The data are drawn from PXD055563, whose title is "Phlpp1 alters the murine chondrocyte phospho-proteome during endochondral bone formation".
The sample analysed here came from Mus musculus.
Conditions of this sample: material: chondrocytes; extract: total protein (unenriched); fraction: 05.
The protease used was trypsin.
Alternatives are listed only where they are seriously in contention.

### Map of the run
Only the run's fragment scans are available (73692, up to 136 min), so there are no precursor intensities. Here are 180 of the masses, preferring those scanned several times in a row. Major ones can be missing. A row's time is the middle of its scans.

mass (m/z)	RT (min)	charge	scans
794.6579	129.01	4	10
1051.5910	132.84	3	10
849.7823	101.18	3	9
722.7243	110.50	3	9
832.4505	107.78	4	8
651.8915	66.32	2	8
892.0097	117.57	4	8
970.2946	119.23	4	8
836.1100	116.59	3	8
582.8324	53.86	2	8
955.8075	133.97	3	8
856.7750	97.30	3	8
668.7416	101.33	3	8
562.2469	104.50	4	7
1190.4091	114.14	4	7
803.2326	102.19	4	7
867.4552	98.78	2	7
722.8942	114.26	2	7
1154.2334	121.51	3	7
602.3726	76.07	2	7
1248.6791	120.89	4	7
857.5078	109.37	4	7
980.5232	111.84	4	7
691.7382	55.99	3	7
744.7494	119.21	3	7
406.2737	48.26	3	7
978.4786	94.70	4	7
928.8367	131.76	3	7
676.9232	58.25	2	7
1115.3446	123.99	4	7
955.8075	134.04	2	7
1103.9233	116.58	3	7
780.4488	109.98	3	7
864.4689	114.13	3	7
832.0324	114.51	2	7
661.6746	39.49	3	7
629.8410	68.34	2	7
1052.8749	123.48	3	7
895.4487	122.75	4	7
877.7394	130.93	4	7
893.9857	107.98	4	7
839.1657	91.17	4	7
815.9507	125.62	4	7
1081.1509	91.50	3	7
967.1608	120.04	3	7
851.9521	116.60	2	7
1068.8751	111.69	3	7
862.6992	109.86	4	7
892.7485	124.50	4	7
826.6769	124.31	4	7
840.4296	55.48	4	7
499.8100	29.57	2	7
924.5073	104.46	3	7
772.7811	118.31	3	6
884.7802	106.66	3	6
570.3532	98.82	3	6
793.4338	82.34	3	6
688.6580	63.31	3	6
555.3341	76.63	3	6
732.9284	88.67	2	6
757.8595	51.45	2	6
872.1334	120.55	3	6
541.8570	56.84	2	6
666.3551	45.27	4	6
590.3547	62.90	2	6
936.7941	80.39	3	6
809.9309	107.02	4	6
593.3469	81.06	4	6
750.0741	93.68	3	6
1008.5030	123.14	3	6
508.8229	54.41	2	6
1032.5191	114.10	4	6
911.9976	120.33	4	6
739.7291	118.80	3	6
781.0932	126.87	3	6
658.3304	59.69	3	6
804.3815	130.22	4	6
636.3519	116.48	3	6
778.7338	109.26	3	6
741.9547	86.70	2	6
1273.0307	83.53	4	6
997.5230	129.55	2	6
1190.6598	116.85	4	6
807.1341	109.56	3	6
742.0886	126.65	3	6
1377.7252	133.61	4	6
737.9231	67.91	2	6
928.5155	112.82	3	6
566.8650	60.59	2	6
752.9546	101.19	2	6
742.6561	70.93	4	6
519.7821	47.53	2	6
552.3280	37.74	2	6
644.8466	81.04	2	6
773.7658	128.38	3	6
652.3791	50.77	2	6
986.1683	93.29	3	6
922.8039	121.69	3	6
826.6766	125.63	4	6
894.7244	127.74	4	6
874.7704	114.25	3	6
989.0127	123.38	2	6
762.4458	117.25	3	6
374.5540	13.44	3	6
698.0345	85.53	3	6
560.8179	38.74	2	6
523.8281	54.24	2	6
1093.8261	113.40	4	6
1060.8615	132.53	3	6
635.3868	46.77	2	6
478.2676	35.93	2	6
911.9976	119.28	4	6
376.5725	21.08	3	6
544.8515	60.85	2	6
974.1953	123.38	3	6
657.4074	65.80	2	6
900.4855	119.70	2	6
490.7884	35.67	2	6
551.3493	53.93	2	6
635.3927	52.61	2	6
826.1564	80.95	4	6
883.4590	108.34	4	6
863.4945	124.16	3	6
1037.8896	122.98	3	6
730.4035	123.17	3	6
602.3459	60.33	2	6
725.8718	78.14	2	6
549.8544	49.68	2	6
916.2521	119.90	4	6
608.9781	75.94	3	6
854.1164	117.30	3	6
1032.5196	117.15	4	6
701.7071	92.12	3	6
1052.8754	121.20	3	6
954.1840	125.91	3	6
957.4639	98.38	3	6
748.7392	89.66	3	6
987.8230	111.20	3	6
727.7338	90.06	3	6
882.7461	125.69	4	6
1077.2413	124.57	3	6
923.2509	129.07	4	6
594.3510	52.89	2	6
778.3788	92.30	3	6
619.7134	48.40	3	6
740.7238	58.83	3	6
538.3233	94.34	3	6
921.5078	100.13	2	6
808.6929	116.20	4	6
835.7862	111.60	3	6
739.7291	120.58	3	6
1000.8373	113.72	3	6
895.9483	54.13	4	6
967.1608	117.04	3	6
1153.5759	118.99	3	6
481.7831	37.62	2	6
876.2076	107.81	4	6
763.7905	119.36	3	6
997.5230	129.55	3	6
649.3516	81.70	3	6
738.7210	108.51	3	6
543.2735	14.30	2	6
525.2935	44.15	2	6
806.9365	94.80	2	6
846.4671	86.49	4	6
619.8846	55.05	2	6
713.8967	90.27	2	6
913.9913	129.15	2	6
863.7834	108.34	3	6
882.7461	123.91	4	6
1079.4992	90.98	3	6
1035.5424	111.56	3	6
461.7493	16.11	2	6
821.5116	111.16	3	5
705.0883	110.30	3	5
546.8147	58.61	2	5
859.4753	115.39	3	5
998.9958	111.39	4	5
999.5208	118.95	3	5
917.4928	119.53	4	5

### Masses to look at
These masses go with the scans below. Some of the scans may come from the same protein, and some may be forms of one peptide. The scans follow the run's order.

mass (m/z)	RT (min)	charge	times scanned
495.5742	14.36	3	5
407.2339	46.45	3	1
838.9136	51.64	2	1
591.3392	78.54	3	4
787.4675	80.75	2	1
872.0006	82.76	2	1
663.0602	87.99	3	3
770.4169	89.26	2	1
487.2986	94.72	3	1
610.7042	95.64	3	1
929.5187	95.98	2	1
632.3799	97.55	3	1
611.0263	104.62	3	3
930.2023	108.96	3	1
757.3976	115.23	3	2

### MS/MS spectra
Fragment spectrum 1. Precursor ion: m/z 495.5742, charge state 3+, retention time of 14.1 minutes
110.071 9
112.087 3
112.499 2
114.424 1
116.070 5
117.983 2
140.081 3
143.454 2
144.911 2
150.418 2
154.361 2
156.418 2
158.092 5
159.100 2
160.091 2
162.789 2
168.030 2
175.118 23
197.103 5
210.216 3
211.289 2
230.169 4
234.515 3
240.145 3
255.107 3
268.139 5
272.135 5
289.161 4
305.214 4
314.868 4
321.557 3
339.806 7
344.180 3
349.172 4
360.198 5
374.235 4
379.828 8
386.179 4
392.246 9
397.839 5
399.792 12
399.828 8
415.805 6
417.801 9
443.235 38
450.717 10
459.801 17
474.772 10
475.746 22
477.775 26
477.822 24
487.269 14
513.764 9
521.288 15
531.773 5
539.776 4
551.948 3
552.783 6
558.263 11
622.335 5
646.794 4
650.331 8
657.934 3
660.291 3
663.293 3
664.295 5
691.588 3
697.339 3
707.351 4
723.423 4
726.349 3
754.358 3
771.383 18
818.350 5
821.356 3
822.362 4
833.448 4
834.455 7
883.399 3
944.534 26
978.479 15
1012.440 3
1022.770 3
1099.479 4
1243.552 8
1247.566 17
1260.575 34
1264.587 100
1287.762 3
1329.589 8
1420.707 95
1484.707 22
Peaks accounted for:
ion	m/z
y1+	175.12
y2+	289.16
y3+	360.20
b1+	392.25
b2+	521.29
b3+	650.33
b4+	707.35
b6+	978.48
y1-NH3+	158.09
y2-NH3+	272.14
y4-CH4SO+	443.24
y5-CH4SO+	558.26
y7-CH4SO+	771.38
y7-NH3+	818.35
b9-H2O++	646.79
a3+	622.34
precursor+	1484.71
immonium R-NH3	112.09
intact tag	305.21
Rank 1: (tmtpro)-SEEGRDM(ox)ANR
Estimated probability: 0.90
Also possible: nothing close
From: Rho-related GTP-binding protein RhoC (Rhoc, Q62159)

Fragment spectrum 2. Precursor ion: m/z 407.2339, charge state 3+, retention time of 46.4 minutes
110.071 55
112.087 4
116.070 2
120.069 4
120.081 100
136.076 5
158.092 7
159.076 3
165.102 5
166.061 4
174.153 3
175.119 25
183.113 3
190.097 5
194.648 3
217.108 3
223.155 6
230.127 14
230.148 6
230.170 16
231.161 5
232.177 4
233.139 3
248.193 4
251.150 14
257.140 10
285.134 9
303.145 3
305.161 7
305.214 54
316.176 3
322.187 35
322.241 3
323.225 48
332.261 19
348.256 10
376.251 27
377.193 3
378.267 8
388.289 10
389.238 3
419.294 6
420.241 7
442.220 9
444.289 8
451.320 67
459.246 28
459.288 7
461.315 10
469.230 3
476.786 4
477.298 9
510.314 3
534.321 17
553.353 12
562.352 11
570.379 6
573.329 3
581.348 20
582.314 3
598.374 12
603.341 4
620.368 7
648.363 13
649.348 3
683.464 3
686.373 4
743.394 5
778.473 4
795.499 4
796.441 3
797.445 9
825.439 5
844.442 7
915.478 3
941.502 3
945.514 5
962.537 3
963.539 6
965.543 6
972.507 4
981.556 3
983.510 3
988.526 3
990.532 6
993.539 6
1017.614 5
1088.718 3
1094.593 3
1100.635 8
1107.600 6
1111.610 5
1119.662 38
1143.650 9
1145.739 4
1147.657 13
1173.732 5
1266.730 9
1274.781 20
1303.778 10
Peaks accounted for:
ion	m/z
y1+	175.12
y2+	322.19
y3+	459.25
y3++	230.13
y5+	686.37
y6+	743.39
y7+	844.44
b1+	376.25
b2+	477.30
b3+	534.32
b4+	648.36
y1-NH3+	158.09
y2-NH3+	305.16
y3-NH3+	442.22
b2-H2O+	459.29
a1+	348.26
a4+	620.37
immonium H	110.07
immonium R-NH3	112.09
immonium F	120.08
intact tag	305.21
Rank 1: (tmtpro)-ATGNLHFR
Estimated probability: 0.99
Also possible: nothing close
From: Ceramide synthase 5 (Cers5, Q9D6K9)

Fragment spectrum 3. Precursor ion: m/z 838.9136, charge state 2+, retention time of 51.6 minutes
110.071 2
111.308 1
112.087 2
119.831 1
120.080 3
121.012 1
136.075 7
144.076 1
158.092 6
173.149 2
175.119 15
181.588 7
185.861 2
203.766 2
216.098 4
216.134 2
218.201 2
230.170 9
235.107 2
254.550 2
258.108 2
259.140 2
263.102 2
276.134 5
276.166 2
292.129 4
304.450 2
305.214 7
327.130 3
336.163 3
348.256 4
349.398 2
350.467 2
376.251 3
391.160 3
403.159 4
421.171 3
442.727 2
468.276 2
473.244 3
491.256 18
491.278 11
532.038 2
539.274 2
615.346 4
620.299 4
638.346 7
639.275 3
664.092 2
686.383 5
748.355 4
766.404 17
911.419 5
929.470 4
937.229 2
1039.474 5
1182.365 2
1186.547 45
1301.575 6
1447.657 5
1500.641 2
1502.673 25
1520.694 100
Peaks accounted for:
ion	m/z
y1+	175.12
y2+	276.17
y4+	491.26
y5+	620.30
y6+	748.36
y7+	911.42
y8+	1039.47
y10+	1301.58
b1+	376.25
b2+	491.28
b3+	638.35
b4+	766.40
b5+	929.47
y1-NH3+	158.09
y2-NH3+	259.14
y4-H2O+	473.24
a1+	348.26
int(SQ)	216.10
int(DF-CO)	235.11
int(QE)	258.11
int(DF)	263.10
int(FQ)	276.13
int(QY)	292.13
int(DFQ)	391.16
int(YQE-H2O)	403.16
int(YQE)	421.17
immonium R-NH3	112.09
immonium F	120.08
immonium Y	136.08
intact tag	305.21
Rank 1: (tmtpro)-ADFQYQESQTR
Estimated probability: 0.99
Also possible: nothing close
From: Protein FAM76A (Fam76a, Q922G2)

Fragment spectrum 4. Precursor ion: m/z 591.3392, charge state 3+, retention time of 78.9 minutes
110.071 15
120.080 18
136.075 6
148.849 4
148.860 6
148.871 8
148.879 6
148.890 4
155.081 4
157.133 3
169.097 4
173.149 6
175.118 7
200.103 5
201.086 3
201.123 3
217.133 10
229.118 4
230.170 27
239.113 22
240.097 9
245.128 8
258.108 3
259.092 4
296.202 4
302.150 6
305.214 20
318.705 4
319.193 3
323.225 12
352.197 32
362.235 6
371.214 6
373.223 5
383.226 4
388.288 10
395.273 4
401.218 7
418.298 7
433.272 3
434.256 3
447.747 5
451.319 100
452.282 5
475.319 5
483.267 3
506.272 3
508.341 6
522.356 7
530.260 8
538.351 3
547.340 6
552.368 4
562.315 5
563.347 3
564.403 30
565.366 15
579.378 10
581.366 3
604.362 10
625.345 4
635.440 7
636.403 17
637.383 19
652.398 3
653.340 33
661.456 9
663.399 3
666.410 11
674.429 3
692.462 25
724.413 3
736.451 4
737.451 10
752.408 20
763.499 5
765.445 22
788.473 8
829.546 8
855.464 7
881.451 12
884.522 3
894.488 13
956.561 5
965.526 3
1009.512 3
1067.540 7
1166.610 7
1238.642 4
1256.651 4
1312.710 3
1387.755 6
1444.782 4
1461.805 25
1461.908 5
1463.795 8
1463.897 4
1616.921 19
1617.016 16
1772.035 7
Peaks accounted for:
ion	m/z
y1+	451.32
y2+	564.40
y3+	635.44
y4+	692.46
y5+	763.50
b2+	239.11
b3+	352.20
b5+	506.27
b6+	653.34
b7+	752.41
b8+	881.45
b9+	1009.51
a6+	625.35
a7+	724.41
int(AGA)	200.10
int(PGF)	302.15
int(PGFV)	401.22
int(PGFVE)	530.26
immonium H	110.07
immonium F	120.08
intact tag	305.21
Rank 1: THLPGFVEQAGALK(tmtpro)
Estimated probability: 0.99
Also possible: nothing close
From: Peroxiredoxin-5, mitochondrial (Prdx5, P99029)

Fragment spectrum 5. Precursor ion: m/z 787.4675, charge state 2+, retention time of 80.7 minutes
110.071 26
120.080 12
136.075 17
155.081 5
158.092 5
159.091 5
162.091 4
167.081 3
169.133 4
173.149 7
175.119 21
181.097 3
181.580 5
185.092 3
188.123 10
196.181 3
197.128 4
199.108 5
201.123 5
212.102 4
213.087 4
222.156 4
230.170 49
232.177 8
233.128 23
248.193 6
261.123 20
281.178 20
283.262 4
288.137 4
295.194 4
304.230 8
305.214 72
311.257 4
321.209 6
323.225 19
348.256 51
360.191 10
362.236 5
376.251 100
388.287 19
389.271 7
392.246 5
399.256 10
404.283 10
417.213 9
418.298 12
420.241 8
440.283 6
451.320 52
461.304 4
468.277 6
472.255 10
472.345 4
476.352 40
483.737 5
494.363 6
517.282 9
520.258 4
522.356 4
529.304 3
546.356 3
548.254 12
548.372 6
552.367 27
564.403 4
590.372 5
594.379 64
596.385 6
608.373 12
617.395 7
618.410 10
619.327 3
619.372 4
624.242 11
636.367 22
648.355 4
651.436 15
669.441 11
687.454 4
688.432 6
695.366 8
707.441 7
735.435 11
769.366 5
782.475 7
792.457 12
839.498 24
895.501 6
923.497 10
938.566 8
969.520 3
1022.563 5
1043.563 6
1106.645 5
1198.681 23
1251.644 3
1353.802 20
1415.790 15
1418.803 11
Peaks accounted for:
ion	m/z
y1+	451.32
y2+	552.37
y3+	651.44
y4+	782.48
y5+	839.50
y6+	938.57
y8+	1198.68
b1+	376.25
b3+	636.37
b4+	735.44
b5+	792.46
b6+	923.50
b7+	1022.56
a1+	348.26
a3+	608.37
a4+	707.44
a6+	895.50
int(VGM)	288.14
int(PYV)	360.19
int(PYVG)	417.21
int(PYVGM)	548.25
immonium Y	136.08
intact tag	305.21
Rank 1: (tmtpro)-APYVGMVTK(tmtpro)
Estimated probability: 0.99
Also possible: nothing close
From: CCR4-NOT transcription complex subunit 2 (Cnot2, Q8C5L3)

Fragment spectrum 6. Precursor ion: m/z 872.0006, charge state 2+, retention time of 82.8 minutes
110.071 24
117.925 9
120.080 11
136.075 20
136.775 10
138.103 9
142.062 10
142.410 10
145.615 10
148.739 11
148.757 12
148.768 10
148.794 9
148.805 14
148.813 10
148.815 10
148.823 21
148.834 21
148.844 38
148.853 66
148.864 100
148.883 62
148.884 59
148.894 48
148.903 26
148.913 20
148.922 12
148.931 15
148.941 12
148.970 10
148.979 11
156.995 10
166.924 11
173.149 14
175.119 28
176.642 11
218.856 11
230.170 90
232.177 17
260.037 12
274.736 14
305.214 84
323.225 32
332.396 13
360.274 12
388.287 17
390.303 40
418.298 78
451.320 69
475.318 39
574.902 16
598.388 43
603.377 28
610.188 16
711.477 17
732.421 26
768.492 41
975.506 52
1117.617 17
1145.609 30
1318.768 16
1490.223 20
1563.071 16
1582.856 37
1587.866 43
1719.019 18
Peaks accounted for:
ion	m/z
y1+	451.32
y2+	598.39
y3+	711.48
y4+	768.49
b1+	418.30
b2+	475.32
b3+	603.38
b4+	732.42
b6+	975.51
b8+	1145.61
a1+	390.30
a8+	1117.62
immonium F	120.08
intact tag	305.21
Rank 1: (tmtpro)-LGQEQDGIFK(tmtpro)
Estimated probability: 0.99
Also possible: nothing close
From: Neuroblastoma amplified sequence (Nbas, E9Q411)

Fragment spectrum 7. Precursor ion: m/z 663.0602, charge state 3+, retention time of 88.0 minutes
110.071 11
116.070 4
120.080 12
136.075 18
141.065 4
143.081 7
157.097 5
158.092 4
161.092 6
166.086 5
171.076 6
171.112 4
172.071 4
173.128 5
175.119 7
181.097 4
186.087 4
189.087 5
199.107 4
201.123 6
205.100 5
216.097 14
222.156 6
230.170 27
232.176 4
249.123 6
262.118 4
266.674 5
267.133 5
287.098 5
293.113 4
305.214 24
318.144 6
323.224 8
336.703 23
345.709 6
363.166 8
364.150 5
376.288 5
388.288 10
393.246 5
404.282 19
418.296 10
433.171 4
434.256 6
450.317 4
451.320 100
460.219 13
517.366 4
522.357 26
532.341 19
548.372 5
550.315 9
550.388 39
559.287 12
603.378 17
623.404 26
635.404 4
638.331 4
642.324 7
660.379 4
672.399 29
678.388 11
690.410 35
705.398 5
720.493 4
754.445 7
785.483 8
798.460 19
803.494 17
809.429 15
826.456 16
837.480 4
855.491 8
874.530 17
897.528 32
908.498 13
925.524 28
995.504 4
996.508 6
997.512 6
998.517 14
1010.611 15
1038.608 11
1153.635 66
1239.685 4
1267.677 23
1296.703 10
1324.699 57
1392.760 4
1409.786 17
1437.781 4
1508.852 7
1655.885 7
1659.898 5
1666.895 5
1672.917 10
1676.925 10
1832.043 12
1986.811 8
Peaks accounted for:
ion	m/z
y1+	451.32
y2+	550.39
y4+	720.49
b4+	826.46
b5+	925.52
b6+	1038.61
b7+	1153.64
b8+	1267.68
b9+	1324.70
b10+	1437.78
y11-H2O+	1508.85
b3-NH3+	678.39
b4-NH3+	809.43
b5-NH3+	908.50
a4+	798.46
a5+	897.53
a6+	1010.61
a8+	1239.69
a9+	1296.70
a10+	1409.79
int(DNG)	287.10
immonium F	120.08
intact tag	305.21
Rank 1: (tmtpro)-RFSMVIDNGIVK(tmtpro)
Estimated probability: 0.99
Also possible: nothing close
From: Peroxiredoxin-5, mitochondrial (Prdx5, P99029)

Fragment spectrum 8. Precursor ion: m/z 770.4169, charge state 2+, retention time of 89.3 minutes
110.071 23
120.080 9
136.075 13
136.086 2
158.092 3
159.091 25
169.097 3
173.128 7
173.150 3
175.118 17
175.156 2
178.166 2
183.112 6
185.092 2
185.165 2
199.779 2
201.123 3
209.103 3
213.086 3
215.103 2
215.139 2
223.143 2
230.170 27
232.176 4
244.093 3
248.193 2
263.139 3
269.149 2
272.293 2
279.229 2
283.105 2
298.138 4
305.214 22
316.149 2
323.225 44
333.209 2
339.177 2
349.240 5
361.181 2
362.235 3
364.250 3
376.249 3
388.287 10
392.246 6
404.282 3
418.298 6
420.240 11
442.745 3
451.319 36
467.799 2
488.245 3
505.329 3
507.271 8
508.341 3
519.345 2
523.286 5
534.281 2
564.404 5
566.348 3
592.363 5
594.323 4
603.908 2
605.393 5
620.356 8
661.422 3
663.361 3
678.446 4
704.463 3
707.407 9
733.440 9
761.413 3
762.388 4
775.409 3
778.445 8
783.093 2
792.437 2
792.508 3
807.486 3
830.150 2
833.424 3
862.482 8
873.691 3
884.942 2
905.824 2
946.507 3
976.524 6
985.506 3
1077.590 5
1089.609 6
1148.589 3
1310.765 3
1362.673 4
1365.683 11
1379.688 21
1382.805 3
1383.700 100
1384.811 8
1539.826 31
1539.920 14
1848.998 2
Peaks accounted for:
ion	m/z
y1+	175.12
y7+	762.39
y8+	833.42
y9+	946.51
y11+	1148.59
b1+	392.25
b2+	523.29
b3+	594.32
b4+	707.41
b5+	778.45
y1-NH3+	158.09
y5-NH3+	488.25
a1+	364.25
precursor-H2O++	761.41
precursor+	1539.83
immonium W	159.09
intact tag	305.21
Rank 1: (tmtpro)-SMALAWASSGVR
Estimated probability: 0.90
Also possible: nothing close
From: Peroxisomal trans-2-enoyl-CoA reductase (Pecr, Q99MZ7)
Further peaks fit a co-eluting peptide: (tmtpro)-DSLIENLK(tmtpro)/2 at m/z 770.47, with y1+ 451.32, b2+ 507.27, y2+ 564.40, b3+ 620.36, y3+ 678.45, b4+ 733.44, y4+ 807.49, b5+ 862.48, b6+ 976.52, b7+ 1089.61

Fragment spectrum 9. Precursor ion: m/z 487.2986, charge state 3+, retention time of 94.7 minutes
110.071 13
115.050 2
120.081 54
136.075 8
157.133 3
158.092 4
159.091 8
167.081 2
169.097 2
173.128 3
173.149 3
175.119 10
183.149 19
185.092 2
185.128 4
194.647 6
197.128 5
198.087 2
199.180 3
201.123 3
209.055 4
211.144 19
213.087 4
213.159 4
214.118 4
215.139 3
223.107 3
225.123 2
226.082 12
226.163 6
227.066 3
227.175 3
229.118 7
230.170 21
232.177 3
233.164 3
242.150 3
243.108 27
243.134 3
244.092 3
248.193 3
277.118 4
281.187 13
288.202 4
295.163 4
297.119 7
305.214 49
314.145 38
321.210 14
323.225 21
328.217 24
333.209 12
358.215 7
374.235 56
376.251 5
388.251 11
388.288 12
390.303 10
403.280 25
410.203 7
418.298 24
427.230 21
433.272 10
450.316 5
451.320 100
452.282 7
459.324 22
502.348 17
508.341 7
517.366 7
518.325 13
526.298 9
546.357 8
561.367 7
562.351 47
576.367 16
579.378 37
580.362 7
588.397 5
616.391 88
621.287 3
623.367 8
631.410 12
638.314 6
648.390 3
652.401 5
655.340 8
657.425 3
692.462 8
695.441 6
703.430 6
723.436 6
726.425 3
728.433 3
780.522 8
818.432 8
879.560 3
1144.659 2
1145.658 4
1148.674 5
Peaks accounted for:
ion	m/z
y1+	451.32
y1++	226.16
y2+	579.38
y3+	692.46
y4++	403.28
b2+	243.11
b3+	314.15
b4+	427.23
b5+	526.30
b6+	655.34
y2-H2O+	561.37
y2-NH3+	562.35
b2-NH3+	226.08
b3-NH3+	297.12
b4-NH3+	410.20
b6-NH3+	638.31
intact tag	305.21
Rank 1: NQALVELLQK(tmtpro)
Estimated probability: 0.99
Also possible: nothing close
From: Rho guanine nucleotide exchange factor 2 (Arhgef2, Q60875)

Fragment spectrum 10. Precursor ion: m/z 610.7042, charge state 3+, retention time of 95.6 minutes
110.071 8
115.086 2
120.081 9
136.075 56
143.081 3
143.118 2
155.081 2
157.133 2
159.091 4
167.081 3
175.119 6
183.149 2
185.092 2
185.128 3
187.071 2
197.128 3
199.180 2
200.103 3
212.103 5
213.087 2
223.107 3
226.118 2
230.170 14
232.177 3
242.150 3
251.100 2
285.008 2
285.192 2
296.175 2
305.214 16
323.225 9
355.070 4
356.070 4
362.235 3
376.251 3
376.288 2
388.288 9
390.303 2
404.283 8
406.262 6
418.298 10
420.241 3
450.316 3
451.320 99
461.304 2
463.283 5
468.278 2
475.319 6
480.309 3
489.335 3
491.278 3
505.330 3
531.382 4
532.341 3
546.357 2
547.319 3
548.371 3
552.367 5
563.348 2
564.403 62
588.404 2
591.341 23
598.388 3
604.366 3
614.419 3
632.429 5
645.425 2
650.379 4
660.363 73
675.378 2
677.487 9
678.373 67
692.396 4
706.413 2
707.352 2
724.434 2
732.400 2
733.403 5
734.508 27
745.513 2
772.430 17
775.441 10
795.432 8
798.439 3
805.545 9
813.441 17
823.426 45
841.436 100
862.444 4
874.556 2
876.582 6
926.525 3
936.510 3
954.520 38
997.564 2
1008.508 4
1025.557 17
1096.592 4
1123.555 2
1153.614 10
Peaks accounted for:
ion	m/z
y1+	451.32
y2+	564.40
y3+	677.49
y4+	734.51
y5+	805.55
y6+	876.58
b1+	406.26
b2+	463.28
b3+	591.34
b4+	678.37
b5+	841.44
b6+	954.52
b7+	1025.56
b8+	1096.59
b9+	1153.61
b4-H2O+	660.36
b5-H2O+	823.43
b6-H2O+	936.51
a3+	563.35
a4+	650.38
a5+	813.44
a6+	926.53
a7+	997.56
int(AA-CO)	115.09
int(AA)	143.08
int(LA-CO)	157.13
int(LA)	185.13
int(AAG)	200.10
int(AGL)	242.15
immonium Y	136.08
intact tag	305.21
Rank 1: (tmtpro)-TGQSYLAAGLLK(tmtpro)
Estimated probability: 0.99
Also possible: nothing close
From: Peroxisomal trans-2-enoyl-CoA reductase (Pecr, Q99MZ7)

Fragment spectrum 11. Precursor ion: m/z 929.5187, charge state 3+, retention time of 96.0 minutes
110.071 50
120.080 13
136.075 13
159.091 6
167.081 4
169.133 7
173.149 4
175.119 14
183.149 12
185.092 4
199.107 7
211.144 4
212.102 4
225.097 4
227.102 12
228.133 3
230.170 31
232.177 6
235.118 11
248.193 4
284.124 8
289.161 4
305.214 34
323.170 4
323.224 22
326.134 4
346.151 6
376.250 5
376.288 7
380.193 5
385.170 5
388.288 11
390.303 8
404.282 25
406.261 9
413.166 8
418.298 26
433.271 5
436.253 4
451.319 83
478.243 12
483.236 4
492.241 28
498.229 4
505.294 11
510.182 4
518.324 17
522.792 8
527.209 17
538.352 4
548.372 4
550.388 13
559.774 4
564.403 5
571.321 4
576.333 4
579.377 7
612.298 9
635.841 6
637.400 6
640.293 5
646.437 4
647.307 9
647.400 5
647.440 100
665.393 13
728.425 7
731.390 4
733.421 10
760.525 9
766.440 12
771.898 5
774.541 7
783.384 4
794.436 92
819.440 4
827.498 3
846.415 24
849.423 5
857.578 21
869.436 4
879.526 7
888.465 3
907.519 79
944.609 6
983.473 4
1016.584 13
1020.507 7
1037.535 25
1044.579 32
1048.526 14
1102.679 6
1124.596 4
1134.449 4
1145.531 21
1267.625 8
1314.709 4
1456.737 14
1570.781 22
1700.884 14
Peaks accounted for:
ion	m/z
y1+	451.32
y2+	550.39
y3+	647.44
y4+	760.53
y5+	857.58
y6+	944.61
y8+	1102.68
b1+	404.28
b2+	518.32
b3+	665.39
b4+	794.44
b5+	907.52
b6+	1044.58
b6++	522.79
b7++	571.32
b8++	635.84
b10+	1456.74
b11+	1570.78
b7-NH3+	1124.60
a1+	376.29
a3+	637.40
a4+	766.44
a5+	879.53
a6+	1016.58
int(SP-H2O)	167.08
int(PL-CO)	183.15
int(SP)	185.09
int(PE-CO)	199.11
int(PL)	211.14
int(PE)	227.10
int(NI)	228.13
int(HP)	235.12
int(PEG)	284.12
int(EIH)	380.19
int(PEGE)	413.17
int(PEGEN)	527.21
int(PEGENI)	640.29
immonium H	110.07
immonium F	120.08
intact tag	305.21
Rank 1: (tmtpro)-VNFEIHPEGENISASPLPVK(tmtpro) with an M+1 precursor
Estimated probability: 0.99
Also possible: nothing close
From: Neuroblastoma amplified sequence (Nbas, E9Q411)

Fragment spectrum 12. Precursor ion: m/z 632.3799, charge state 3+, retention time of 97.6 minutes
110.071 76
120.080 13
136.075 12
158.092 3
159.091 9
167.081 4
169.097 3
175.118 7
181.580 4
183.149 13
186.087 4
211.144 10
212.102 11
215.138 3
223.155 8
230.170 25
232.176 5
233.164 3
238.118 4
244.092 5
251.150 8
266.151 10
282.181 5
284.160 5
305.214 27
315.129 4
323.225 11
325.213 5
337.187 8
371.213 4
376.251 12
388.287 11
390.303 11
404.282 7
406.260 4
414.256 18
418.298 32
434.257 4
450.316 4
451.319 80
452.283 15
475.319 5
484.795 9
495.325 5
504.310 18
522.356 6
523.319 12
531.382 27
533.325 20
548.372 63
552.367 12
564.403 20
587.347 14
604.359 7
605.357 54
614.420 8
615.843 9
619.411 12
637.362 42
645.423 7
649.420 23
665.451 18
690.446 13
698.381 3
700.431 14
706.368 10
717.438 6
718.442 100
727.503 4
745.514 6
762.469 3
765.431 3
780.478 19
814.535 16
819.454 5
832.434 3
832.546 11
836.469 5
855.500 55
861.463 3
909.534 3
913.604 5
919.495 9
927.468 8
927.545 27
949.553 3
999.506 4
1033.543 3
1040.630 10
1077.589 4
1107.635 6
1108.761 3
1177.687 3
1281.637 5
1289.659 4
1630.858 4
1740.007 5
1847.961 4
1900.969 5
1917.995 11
Peaks accounted for:
ion	m/z
y1+	451.32
y2+	564.40
y3+	665.45
y4+	780.48
y5+	927.55
y6+	1040.63
y7+	1177.69
b1+	376.25
b2+	504.31
b3+	605.36
b4+	718.44
b5+	855.50
b6++	484.80
b8++	615.84
y4-H2O+	762.47
y5-H2O+	909.53
b3-H2O+	587.35
b4-H2O+	700.43
a4+	690.45
int(TL)	215.14
int(LH-CO)	223.16
int(LH)	251.15
immonium H	110.07
immonium F	120.08
intact tag	305.21
Rank 1: (tmtpro)-AQTLHLFDTLK(tmtpro)
Estimated probability: 0.99
Also possible: nothing close
From: Neuroblastoma amplified sequence (Nbas, E9Q411)

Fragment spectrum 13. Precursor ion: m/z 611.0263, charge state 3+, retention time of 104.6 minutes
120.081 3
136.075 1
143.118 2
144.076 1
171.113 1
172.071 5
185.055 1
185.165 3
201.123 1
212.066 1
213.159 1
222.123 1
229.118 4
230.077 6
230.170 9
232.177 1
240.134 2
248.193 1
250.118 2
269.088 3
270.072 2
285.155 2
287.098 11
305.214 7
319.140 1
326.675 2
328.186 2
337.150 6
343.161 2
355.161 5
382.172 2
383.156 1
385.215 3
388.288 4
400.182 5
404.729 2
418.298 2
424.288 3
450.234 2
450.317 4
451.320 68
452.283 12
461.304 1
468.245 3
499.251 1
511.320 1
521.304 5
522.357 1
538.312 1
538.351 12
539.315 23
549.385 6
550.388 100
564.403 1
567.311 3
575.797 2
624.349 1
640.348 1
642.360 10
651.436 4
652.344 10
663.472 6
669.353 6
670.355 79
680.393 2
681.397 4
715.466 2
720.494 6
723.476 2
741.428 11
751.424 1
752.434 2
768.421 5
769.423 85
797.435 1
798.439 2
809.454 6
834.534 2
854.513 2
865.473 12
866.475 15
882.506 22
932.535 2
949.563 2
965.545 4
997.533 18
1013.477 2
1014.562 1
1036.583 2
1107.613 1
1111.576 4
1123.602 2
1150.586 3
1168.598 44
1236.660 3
Compared with scan 7, this peptide measures about 156.10 Da lighter. Recurring here: scan 7's y1+, y2+ and y4+. Moved by the same mass: scan 7's b4+ to 670.36 (b3+ here), b5+ to 769.42 (b4+ here), b6+ to 882.51 (b5+ here), b7+ to 997.53 (b6+ here), b8+ to 1111.58 (b7+ here).
Peaks accounted for:
ion	m/z
y1+	451.32
y2+	550.39
y3+	663.47
y4+	720.49
y5+	834.53
y6+	949.56
b1+	452.28
b2+	539.32
b3+	670.36
b4+	769.42
b5+	882.51
b6+	997.53
b7+	1111.58
b8+	1168.60
y6-NH3+	932.54
y10-H2O++	681.40
b2-H2O+	521.30
b3-H2O+	652.34
b8-H2O+	1150.59
a1+	424.29
a2+	511.32
a3+	642.36
a4+	741.43
a5+	854.51
int(GI-CO)	143.12
int(NG-CO)	144.08
int(GI)	171.11
int(NG)	172.07
int(VI-CO)	185.17
int(ID-CO)	201.12
int(VI)	213.16
int(ID)	229.12
int(DN)	230.08
int(NGI)	285.16
int(DNG)	287.10
int(VID)	328.19
int(IDN)	343.16
int(IDNG)	400.18
immonium F	120.08
intact tag	305.21
Rank 1: (tmtpro)-FSMVIDNGIVK(tmtpro)
Estimated probability: 0.99
Also possible: nothing close
From: Peroxiredoxin-5, mitochondrial (Prdx5, P99029)

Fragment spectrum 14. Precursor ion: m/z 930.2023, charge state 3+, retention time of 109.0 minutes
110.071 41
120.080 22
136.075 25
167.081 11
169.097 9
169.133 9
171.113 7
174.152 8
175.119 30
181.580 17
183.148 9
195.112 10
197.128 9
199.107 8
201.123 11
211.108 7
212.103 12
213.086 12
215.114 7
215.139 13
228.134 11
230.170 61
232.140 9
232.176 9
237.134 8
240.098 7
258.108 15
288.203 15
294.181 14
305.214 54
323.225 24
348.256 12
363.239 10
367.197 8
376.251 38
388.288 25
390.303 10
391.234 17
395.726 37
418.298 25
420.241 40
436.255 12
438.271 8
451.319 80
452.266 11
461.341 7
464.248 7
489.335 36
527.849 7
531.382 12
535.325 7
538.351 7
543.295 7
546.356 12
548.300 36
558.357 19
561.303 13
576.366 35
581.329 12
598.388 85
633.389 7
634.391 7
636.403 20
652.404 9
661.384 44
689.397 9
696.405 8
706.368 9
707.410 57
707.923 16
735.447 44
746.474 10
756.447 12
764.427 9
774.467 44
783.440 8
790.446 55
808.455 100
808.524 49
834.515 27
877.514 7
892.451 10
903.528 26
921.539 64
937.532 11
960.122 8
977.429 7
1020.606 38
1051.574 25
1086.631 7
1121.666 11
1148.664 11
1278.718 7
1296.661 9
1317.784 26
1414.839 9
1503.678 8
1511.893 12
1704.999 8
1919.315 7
Peaks accounted for:
ion	m/z
y1+	451.32
y2+	598.39
y3+	735.45
y4+	834.52
y7+	1121.67
y9+	1317.78
y10+	1414.84
y10++	707.92
y11+	1511.89
y11++	756.45
b1+	376.25
b2+	489.34
b3+	576.37
b4+	707.41
b5+	808.46
b6+	921.54
b7+	1020.61
b8+	1148.66
b3-H2O+	558.36
b4-H2O+	689.40
b5-H2O+	790.45
b6-H2O+	903.53
a1+	348.26
a2+	461.34
int(PV-CO)	169.13
int(PP)	195.11
int(PV)	197.13
int(LS)	201.12
int(TL)	215.14
int(VQ)	228.13
int(VH)	237.13
int(QE-H2O)	240.10
int(QE)	258.11
int(PPV)	294.18
int(PPPV)	391.23
int(PPVSTV)	581.33
immonium H	110.07
immonium F	120.08
intact tag	305.21
Rank 1: (tmtpro)-ALSMTLVQEPPPVSTVVHFK(tmtpro)
Estimated probability: 0.99
Also possible: nothing close
From: Tensin-3 (Tns3, Q5SSZ5)

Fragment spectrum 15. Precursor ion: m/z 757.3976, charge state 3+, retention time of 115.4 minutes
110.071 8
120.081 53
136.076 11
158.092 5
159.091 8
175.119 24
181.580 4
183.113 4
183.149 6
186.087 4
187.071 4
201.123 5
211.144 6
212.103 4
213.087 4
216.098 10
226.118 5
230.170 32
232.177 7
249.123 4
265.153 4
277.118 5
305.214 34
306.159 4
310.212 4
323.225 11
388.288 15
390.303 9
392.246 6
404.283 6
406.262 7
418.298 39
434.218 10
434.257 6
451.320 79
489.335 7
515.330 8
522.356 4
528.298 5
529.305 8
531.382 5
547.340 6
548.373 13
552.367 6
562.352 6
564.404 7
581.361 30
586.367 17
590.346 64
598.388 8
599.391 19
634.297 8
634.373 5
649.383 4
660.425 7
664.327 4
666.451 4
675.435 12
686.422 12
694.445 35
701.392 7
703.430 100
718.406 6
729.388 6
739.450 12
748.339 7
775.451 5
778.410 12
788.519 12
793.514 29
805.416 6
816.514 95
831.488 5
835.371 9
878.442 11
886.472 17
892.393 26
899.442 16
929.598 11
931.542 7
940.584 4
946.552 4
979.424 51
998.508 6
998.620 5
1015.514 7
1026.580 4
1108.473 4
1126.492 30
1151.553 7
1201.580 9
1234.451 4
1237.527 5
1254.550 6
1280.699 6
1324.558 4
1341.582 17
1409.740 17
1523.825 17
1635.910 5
Peaks accounted for:
ion	m/z
y1+	175.12
y2+	306.16
y3+	434.22
y5+	634.30
y6+	748.34
y7+	835.37
y8+	892.39
y9+	979.42
y10+	1126.49
y11+	1254.55
y12+	1341.58
b1+	418.30
b3+	590.35
b4+	703.43
b5+	816.51
b6+	929.60
y1-NH3+	158.09
y10-H2O+	1108.47
y11-NH3+	1237.53
y12-NH3+	1324.56
b7-H2O+	998.62
a1+	390.30
a3+	562.35
a4+	675.44
a5+	788.52
int(IS-H2O)	183.11
int(NA)	186.09
int(IS)	201.12
int(SQ)	216.10
immonium F	120.08
intact tag	305.21
Rank 1: (tmtpro)-LGDLLISQFSGSNAEQMR
Estimated probability: 0.99
Also possible: nothing close
From: Rho guanine nucleotide exchange factor 2 (Arhgef2, Q60875)

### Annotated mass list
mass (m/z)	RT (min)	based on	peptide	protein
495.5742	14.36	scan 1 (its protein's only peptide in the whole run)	(tmtpro)-SEEGRDM(ox)ANR	Rhoc (rests on one peptide)
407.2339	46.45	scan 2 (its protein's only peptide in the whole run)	(tmtpro)-ATGNLHFR	Cers5 (rests on one peptide)
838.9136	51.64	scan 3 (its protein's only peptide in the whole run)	(tmtpro)-ADFQYQESQTR	Fam76a (rests on one peptide)
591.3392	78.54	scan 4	THLPGFVEQAGALK(tmtpro)	Prdx5
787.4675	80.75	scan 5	(tmtpro)-APYVGMVTK(tmtpro)	Cnot2
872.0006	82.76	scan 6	(tmtpro)-LGQEQDGIFK(tmtpro)	Nbas
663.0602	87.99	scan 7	(tmtpro)-RFSMVIDNGIVK(tmtpro)	Prdx5
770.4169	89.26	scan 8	(tmtpro)-SMALAWASSGVR	Pecr
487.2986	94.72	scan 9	NQALVELLQK(tmtpro)	Arhgef2
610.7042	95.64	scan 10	(tmtpro)-TGQSYLAAGLLK(tmtpro)	Pecr
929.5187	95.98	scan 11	(tmtpro)-VNFEIHPEGENISASPLPVK(tmtpro) with an M+1 precursor	Nbas
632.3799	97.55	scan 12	(tmtpro)-AQTLHLFDTLK(tmtpro)	Nbas
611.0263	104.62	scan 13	(tmtpro)-FSMVIDNGIVK(tmtpro)	Prdx5
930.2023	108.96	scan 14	(tmtpro)-ALSMTLVQEPPPVSTVVHFK(tmtpro)	Tns3
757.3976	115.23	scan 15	(tmtpro)-LGDLLISQFSGSNAEQMR	Arhgef2

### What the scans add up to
- Scans 4, 7 and 13: 3 peptides of Peroxiredoxin-5, mitochondrial (Prdx5, P99029). These scans cover residues 99-112 and 176-187 of its 210 residues.
- Scans 6, 11 and 12: 3 peptides of Neuroblastoma amplified sequence (Nbas, E9Q411). These scans cover residues 313-322, 1368-1387 and 1708-1718 of its 2356 residues.
- Scans 8 and 10: 2 peptides of Peroxisomal trans-2-enoyl-CoA reductase (Pecr, Q99MZ7). These scans cover residues 6-17 and 184-195 of its 303 residues.
- Scans 9 and 15: 2 peptides of Rho guanine nucleotide exchange factor 2 (Arhgef2, Q60875). These scans cover residues 319-336 and 602-611 of its 985 residues.